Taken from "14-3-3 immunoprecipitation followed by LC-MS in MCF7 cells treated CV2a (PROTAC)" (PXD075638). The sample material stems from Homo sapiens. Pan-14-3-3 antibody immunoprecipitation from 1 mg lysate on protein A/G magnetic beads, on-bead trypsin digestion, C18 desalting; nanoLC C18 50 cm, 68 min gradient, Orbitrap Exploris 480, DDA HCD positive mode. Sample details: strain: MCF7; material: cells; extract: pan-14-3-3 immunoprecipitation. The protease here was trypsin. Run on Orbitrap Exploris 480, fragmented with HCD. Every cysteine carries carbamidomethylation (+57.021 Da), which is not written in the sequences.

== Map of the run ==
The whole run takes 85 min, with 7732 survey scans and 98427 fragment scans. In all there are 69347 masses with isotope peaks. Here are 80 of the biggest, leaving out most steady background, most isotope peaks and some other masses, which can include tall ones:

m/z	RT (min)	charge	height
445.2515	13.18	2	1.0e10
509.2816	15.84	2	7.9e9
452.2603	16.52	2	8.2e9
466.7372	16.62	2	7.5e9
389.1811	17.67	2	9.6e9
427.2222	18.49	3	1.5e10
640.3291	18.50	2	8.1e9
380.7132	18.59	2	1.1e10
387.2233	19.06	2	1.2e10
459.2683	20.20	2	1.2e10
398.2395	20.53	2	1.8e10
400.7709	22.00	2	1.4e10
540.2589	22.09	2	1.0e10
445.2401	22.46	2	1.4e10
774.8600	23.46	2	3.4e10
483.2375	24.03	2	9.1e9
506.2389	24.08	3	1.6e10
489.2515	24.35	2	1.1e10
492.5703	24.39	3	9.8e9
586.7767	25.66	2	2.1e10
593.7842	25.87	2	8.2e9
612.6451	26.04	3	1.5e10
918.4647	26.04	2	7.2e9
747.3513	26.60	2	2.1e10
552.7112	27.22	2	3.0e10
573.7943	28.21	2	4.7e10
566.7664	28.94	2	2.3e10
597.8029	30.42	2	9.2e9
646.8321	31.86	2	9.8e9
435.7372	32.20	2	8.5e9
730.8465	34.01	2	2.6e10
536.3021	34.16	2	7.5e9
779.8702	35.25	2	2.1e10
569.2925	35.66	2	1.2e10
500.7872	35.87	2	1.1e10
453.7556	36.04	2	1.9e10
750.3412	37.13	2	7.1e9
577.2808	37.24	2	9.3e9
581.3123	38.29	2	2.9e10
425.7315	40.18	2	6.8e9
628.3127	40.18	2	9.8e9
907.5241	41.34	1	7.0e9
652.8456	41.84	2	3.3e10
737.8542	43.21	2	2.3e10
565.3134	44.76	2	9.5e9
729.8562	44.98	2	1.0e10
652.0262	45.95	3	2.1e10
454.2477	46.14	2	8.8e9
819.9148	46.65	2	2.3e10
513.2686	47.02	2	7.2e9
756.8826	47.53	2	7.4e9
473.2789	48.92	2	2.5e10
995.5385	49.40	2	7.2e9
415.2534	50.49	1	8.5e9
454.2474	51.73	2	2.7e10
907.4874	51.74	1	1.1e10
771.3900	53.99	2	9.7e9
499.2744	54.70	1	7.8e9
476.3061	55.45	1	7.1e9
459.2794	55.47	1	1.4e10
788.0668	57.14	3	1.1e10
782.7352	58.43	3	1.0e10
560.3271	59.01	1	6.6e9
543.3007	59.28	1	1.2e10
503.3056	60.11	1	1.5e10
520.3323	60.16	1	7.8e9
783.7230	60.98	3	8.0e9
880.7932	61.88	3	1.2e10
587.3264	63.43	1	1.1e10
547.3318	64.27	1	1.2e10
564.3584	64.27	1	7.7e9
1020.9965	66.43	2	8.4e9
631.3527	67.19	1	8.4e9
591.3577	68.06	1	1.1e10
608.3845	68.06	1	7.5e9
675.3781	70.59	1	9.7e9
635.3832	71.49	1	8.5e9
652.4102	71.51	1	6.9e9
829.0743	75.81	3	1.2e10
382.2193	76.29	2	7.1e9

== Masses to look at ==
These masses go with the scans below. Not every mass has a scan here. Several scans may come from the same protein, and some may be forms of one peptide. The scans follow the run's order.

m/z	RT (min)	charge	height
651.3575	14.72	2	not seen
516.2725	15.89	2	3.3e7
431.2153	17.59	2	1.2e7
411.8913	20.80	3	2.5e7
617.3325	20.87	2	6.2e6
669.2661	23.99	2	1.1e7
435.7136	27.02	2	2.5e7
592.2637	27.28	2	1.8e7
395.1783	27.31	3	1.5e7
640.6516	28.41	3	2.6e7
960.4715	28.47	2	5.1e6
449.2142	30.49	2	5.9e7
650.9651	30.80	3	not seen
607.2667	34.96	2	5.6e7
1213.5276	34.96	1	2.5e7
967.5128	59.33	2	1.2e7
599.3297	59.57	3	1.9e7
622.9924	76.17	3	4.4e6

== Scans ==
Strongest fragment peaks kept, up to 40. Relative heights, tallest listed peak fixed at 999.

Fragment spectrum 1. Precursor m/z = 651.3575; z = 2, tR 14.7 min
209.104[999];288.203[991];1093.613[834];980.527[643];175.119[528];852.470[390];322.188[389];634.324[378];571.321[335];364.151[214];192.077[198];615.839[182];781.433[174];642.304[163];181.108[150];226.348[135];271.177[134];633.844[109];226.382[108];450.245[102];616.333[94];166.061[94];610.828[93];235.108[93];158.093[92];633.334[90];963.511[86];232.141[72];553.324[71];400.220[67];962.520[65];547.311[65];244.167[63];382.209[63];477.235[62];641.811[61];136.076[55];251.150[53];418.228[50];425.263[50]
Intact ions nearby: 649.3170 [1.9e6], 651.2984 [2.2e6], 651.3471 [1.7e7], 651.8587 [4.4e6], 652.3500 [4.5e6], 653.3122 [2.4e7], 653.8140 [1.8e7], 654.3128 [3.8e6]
Peptide matches:
- AHLQAEVQHLR (very high)
Matched peaks:
175.119: y1+
288.203: y2+
425.263: y3+
553.324: y4+
781.433: y6+
852.470: y7+
980.527: y8+
1093.613: y9+
547.311: y9++
615.839: y10++
209.104: b2+
322.188: b3+
450.245: b4+
158.093: y1-NH3+
271.177: y2-NH3+
418.228: y7-NH3++
962.520: y8-H2O+
963.511: y8-NH3+
181.108: a2+
251.150: int. HL

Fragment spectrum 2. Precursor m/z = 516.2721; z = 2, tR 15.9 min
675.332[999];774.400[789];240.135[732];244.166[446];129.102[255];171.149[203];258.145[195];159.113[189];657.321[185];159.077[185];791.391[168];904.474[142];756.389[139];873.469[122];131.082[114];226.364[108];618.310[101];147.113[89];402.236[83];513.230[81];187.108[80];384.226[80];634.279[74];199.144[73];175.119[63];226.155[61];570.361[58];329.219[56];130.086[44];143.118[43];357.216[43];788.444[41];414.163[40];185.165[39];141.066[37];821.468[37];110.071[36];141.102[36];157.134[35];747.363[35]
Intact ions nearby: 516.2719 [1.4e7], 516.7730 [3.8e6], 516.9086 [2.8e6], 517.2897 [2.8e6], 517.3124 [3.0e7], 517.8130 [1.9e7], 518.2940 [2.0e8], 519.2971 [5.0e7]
Peptide matches:
- ASVVGTDGTPK (very high)
Matched peaks:
147.113: y1+
244.166: y2+
402.236: y4+
618.310: y6+
675.332: y7+
774.400: y8+
873.469: y9+
159.077: b2+
258.145: b3+
357.216: b4+
129.102: y1-H2O+
130.086: y1-NH3+
226.155: y2-H2O+
384.226: y4-H2O+
657.321: y7-H2O+
756.389: y8-H2O+
141.066: b2-H2O+
240.135: b3-H2O+
131.082: a2+
329.219: a4+
159.113: int. SV-CO
171.149: int. VV-CO
187.108: int. SV
199.144: int. VV

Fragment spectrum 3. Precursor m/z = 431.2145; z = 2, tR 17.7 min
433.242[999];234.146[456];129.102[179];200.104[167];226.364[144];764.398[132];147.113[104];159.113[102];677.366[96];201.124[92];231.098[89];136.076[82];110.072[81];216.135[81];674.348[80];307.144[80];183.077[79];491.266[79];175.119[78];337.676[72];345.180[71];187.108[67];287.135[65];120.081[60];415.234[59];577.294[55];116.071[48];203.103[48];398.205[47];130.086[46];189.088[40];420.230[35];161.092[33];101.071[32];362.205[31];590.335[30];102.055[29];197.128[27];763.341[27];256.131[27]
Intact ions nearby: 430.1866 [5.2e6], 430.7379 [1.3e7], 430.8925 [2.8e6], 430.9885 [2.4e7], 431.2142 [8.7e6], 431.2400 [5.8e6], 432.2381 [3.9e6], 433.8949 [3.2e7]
Peptide matches:
- STPSWQR (moderate)
Matched peaks:
175.119: y1+
189.088: b2+
161.092: a2+
101.071: Q immonium

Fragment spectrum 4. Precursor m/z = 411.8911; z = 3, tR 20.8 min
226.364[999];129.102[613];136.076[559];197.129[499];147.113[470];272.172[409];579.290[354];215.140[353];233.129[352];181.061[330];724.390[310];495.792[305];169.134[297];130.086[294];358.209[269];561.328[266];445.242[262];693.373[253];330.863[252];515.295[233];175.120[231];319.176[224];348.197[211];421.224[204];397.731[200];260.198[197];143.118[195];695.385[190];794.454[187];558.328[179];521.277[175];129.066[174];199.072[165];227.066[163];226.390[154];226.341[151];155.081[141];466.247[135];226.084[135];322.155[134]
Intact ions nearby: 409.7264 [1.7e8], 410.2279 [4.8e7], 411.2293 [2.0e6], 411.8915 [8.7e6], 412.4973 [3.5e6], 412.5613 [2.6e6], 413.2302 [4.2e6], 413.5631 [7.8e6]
Peptide matches:
- QDPVVHLSPNK (very high)
Matched peaks:
147.113: y1+
358.209: y3+
445.242: y4+
558.328: y5+
695.385: y6+
348.197: y6++
794.454: y7+
397.731: y7++
495.792: y9++
330.863: y9+++
129.102: y1-H2O+
130.086: y1-NH3+
226.084: b2-H2O+
227.066: b2-NH3+
521.277: b5-H2O+

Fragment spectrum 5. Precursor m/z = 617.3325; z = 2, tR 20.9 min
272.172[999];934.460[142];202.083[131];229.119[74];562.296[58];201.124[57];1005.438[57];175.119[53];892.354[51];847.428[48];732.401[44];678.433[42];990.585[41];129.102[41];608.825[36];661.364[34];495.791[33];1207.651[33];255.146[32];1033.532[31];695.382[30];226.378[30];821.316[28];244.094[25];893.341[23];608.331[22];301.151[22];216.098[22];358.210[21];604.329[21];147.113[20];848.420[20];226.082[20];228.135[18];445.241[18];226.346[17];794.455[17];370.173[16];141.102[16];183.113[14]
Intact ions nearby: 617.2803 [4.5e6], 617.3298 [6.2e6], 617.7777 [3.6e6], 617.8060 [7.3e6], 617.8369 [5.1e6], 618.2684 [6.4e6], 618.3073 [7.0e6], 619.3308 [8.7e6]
Same neutral mass as scan 4, in a different charge state and at about the same time. The peaks in common include scan 4's y1+, y3+, y4+, y6+, y7+ and y9++.
Peptide matches:
- QDPVVHLSPNK (high)
Matched peaks:
147.113: y1+
358.210: y3+
445.241: y4+
695.382: y6+
794.455: y7+
990.585: y9+
495.791: y9++
244.094: b2+
129.102: y1-H2O+
226.082: b2-H2O+
216.098: a2+
608.331: precursor-H2O++
608.825: precursor-NH3++

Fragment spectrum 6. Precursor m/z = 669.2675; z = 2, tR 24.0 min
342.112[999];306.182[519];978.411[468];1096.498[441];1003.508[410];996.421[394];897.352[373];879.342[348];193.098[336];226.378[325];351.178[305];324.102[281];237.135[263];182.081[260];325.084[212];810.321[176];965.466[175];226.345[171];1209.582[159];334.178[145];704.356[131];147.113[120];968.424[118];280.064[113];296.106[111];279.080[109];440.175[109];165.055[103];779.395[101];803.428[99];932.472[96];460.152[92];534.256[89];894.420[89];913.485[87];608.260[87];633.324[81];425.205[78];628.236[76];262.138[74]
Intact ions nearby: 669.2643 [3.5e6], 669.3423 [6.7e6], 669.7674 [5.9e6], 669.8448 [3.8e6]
Peptide matches:
- VHNPCSDSVCY (very high)
Matched peaks:
182.081: y1+
342.112: y2+
237.135: b2+
351.178: b3+
608.260: b5+
810.321: b7+
897.352: b8+
996.421: b9+
324.102: y2-H2O+
879.342: b8-H2O+
440.175: b8-H2O++
978.411: b9-H2O+
968.424: a9+
460.152: int. PCSD

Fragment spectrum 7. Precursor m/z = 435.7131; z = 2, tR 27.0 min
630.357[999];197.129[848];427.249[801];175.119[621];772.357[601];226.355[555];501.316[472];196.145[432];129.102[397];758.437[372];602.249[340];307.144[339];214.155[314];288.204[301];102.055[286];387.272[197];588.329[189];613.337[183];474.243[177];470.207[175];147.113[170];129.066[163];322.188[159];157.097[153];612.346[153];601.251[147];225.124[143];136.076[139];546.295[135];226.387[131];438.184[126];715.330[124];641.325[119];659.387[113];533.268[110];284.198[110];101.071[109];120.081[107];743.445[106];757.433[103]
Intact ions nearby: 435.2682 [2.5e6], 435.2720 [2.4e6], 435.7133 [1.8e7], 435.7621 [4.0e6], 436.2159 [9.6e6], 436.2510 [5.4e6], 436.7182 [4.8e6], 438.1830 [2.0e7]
Peptide matches:
- VGIMYCK (high)
Matched peaks:
147.113: y1+
307.144: y2+
470.207: y3+
601.251: y4+
157.097: b2+
129.102: a2+
136.076: Y immonium
Looks chimeric with: QIENVLR (2+), giving y1+ 175.119, y2+ 288.204, y3+ 387.272, y4+ 501.316, y5+ 630.357, y6+ 743.445

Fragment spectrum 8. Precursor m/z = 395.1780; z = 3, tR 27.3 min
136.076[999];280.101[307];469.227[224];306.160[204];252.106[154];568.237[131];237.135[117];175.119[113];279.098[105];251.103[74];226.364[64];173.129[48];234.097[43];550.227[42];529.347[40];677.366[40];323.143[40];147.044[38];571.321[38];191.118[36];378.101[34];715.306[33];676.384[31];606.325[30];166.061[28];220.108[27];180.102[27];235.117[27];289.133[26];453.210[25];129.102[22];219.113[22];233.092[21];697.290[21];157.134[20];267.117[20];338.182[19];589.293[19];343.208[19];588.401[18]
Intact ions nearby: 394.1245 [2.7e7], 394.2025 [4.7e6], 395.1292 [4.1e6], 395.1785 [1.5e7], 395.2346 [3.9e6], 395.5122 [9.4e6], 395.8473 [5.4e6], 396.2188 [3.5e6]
Peptide matches:
- VHTDDFYMR (very high)
Matched peaks:
175.119: y1+
306.160: y2+
469.227: y3+
235.117: y3++
237.135: b2+
338.182: b3+
453.210: b4+
568.237: b5+
715.306: b6+
289.133: y2-NH3+
550.227: b5-H2O+
697.290: b6-H2O+
136.076: Y immonium

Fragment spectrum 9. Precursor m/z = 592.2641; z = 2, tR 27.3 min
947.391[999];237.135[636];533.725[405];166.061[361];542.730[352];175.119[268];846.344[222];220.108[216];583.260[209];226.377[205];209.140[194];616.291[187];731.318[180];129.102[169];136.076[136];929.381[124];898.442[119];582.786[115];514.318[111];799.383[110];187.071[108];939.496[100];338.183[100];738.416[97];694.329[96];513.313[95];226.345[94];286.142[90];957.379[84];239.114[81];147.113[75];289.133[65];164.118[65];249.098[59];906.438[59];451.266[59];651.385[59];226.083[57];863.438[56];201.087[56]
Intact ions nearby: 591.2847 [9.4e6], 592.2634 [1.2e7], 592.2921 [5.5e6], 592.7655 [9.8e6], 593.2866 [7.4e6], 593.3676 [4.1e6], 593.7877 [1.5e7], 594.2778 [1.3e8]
Same neutral mass as scan 8, in a different charge state and at about the same time. Recurring here: scan 8's b2+, b3+ and y1+.
Peptide matches:
- VHTDDFYMR (very high)
Matched peaks:
175.119: y1+
616.291: y4+
731.318: y5+
846.344: y6+
947.391: y7+
542.730: y8++
237.135: b2+
338.183: b3+
289.133: y2-NH3+
929.381: y7-H2O+
533.725: y8-H2O++
209.140: a2+
583.260: precursor-H2O++
239.114: int. HT
136.076: Y immonium

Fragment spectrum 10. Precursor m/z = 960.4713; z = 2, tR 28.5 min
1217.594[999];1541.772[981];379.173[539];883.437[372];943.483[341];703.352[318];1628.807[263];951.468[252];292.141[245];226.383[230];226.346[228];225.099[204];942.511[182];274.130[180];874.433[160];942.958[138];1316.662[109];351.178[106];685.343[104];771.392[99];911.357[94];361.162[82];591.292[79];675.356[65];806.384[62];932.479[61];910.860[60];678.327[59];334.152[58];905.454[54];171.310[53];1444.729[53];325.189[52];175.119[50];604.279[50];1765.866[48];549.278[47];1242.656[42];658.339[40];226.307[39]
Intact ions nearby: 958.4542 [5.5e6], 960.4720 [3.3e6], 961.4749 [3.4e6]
Peptide matches:
- GPHSPQVPSQVQSPMTSR (very high)
Matched peaks:
175.119: y1+
591.292: y5+
678.327: y6+
806.384: y7+
905.454: y8+
1217.594: y11+
1316.662: y12+
1444.729: y13+
1541.772: y14+
771.392: y14++
1628.807: y15+
1765.866: y16+
883.437: y16++
292.141: b3+
379.173: b4+
604.279: b6+
703.352: b7+
874.433: y16-H2O++
274.130: b3-H2O+
361.162: b4-H2O+
685.343: b7-H2O+
549.278: b11-NH3++
351.178: a4+
675.356: a7+
951.468: precursor-H2O++
225.099: int. HS
325.189: int. PQV

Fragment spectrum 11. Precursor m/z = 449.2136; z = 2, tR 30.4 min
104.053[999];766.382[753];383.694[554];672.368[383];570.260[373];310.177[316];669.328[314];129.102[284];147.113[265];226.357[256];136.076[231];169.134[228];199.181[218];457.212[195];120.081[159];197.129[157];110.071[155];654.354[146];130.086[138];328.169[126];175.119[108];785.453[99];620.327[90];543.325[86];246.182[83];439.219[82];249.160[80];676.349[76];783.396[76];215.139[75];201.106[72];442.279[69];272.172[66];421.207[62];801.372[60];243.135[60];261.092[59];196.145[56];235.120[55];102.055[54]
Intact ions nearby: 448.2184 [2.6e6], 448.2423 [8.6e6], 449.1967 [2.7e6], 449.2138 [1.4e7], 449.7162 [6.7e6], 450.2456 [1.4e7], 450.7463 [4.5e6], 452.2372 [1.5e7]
Peptide matches:
- MPVMEYK (very high)
Matched peaks:
147.113: y1+
310.177: y2+
439.219: y3+
570.260: y4+
669.328: y5+
766.382: y6+
383.694: y6++
328.169: b3+
129.102: y1-H2O+
130.086: y1-NH3+
421.207: y3-H2O+
201.106: a2+
169.134: int. PV-CO
197.129: int. PV
261.092: int. ME
457.212: int. PVME
102.055: E immonium
104.053: M immonium
136.076: Y immonium

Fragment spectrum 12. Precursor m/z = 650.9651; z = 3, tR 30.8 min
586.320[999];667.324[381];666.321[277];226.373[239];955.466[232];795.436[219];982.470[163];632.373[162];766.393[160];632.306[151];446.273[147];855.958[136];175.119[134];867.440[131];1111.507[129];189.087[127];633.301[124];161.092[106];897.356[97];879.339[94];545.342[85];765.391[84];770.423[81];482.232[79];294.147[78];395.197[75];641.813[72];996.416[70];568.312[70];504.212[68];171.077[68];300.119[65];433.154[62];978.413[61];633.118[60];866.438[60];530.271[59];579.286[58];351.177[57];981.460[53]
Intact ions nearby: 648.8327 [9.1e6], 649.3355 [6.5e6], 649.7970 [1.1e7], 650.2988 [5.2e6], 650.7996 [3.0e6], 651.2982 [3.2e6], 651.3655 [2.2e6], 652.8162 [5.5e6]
Against scan 6, this peptide measures about 613.35 Da heavier. The peaks in common include scan 6's b3+, b8+ and b9+. Moved by the same mass: that scan's y1+ to 795.436 (y7+ here), y2+ to 955.466 (y8+ here).
Peptide matches:
- VHNPCSDSVCYSVAVTR (very high)
Matched peaks:
175.119: y1+
446.273: y4+
545.342: y5+
632.373: y6+
795.436: y7+
955.466: y8+
351.177: b3+
897.356: b8+
996.416: b9+
879.339: b8-H2O+
978.413: b9-H2O+

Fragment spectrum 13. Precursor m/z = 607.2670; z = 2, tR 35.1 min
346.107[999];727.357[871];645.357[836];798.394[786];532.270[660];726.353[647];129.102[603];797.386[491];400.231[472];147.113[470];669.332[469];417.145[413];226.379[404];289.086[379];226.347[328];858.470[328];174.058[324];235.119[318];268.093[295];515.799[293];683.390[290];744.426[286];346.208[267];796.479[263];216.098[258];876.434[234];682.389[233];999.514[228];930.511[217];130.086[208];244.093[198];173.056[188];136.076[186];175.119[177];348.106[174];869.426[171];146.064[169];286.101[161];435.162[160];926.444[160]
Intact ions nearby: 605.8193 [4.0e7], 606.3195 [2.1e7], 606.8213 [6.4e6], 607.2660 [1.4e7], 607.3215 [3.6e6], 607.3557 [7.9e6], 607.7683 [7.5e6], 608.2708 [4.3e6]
Peptide matches:
- (ac)-MDGAAGPGDGPAR (very high)
Matched peaks:
175.119: y1+
400.231: y4+
669.332: y7+
726.353: y8+
797.386: y9+
174.058: b1+
289.086: b2+
346.107: b3+
417.145: b4+
146.064: a1+
244.093: int. DGA

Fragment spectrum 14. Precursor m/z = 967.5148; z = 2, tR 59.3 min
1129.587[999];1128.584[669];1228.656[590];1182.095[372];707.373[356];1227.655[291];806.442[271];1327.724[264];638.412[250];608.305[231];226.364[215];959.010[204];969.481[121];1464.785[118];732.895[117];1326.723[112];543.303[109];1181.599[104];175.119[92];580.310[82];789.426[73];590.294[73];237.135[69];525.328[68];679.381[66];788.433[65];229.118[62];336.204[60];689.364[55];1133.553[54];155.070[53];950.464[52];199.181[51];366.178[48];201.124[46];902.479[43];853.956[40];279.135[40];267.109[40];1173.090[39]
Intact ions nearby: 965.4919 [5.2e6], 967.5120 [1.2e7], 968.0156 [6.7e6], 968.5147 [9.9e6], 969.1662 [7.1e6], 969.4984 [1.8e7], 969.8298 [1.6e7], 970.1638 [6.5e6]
Peptide matches:
- EVLEHVVPELNVQCLR (high)
Matched peaks:
175.119: y1+
1128.584: y9+
1227.655: y10+
1326.723: y11+
229.118: b2+
608.305: b5+
707.373: b6+
806.442: b7+
590.294: b5-H2O+
689.364: b6-H2O+
788.433: b7-H2O+
201.124: a2+
580.310: a5+
679.381: a6+
336.204: int. HVV
366.178: int. EHV

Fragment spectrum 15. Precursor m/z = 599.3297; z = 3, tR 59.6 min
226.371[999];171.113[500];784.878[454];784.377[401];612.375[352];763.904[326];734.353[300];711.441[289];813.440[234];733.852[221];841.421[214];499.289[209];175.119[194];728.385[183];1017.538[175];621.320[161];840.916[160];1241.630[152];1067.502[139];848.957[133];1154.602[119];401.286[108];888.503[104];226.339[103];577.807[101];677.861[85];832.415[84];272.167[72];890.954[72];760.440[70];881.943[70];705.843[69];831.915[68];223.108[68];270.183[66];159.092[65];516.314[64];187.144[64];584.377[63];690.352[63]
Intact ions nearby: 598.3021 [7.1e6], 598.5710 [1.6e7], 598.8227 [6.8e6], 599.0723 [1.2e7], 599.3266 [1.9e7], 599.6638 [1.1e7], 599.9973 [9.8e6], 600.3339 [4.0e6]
Peptide matches:
- VAVATLSHEQMIDLLR (very high)
Matched peaks:
175.119: y1+
401.286: y3+
516.314: y4+
760.440: y6+
888.503: y7+
1017.538: y8+
1154.602: y9+
577.807: y9++
1241.630: y10+
621.320: y10++
677.861: y11++
728.385: y12++
763.904: y13++
813.440: y14++
848.957: y15++
171.113: b2+
270.183: b3+
499.289: y4-NH3+
612.375: y5-NH3+

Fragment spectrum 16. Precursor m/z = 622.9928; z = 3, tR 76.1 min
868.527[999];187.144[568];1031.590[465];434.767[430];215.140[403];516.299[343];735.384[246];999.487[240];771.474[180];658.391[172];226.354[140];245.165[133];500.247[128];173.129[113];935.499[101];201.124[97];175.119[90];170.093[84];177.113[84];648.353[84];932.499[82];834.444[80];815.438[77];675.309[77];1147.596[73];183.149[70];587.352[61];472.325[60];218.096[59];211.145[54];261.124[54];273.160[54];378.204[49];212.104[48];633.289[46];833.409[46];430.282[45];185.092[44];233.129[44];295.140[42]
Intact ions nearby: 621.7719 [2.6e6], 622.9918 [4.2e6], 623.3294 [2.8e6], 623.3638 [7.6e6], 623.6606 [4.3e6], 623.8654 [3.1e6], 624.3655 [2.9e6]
Peptide matches:
- LSPGSDIYVTVSSMALAR (high)
Matched peaks:
175.119: y1+
430.282: y4+
648.353: y6+
735.384: y7+
834.444: y8+
935.499: y9+
201.124: b2+
833.409: b8+
173.129: a2+

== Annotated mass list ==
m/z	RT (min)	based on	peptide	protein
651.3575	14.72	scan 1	AHLQAEVQHLR	SIPA1L1
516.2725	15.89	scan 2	ASVVGTDGTPK	SIPA1L1
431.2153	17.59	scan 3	STPSWQR (uncertain)	SIPA1L1, if the peptide is right
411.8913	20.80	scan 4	QDPVVHLSPNK	SIPA1L1
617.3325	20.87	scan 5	QDPVVHLSPNK	SIPA1L1
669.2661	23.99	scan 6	VHNPCSDSVCY	SIPA1L1
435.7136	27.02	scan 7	VGIMYCK	SIPA1L1
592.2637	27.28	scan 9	VHTDDFYMR	SIPA1L1
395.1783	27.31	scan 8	VHTDDFYMR	SIPA1L1
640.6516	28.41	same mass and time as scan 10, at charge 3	GPHSPQVPSQVQSPMTSR	SIPA1L1
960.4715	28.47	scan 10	GPHSPQVPSQVQSPMTSR	SIPA1L1
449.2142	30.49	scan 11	MPVMEYK	SIPA1L1
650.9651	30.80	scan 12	VHNPCSDSVCYSVAVTR	SIPA1L1
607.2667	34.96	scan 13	(ac)-MDGAAGPGDGPAR	EML3
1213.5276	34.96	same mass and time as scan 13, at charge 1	(ac)-MDGAAGPGDGPAR	EML3
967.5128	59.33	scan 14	EVLEHVVPELNVQCLR	SIPA1L1
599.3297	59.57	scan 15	VAVATLSHEQMIDLLR	SIPA1L1
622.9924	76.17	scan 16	LSPGSDIYVTVSSMALAR	SIPA1L1

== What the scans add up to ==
- Scans 1, 2, 4, 5, 6, 7, 8, 9, 10, 11, 12, 14, 15 and 16: 12 peptides of Signal-induced proliferation-associated 1-like protein 1 (SIPA1L1, O43166). These scans cover residues 18-37, 572-587, 613-619, 741-757, 1000-1015, 1043-1049, 1075-1092, 1126-1143, 1263-1273 and 1763-1773 of its 1804 residues. Scan 3 may belong here too.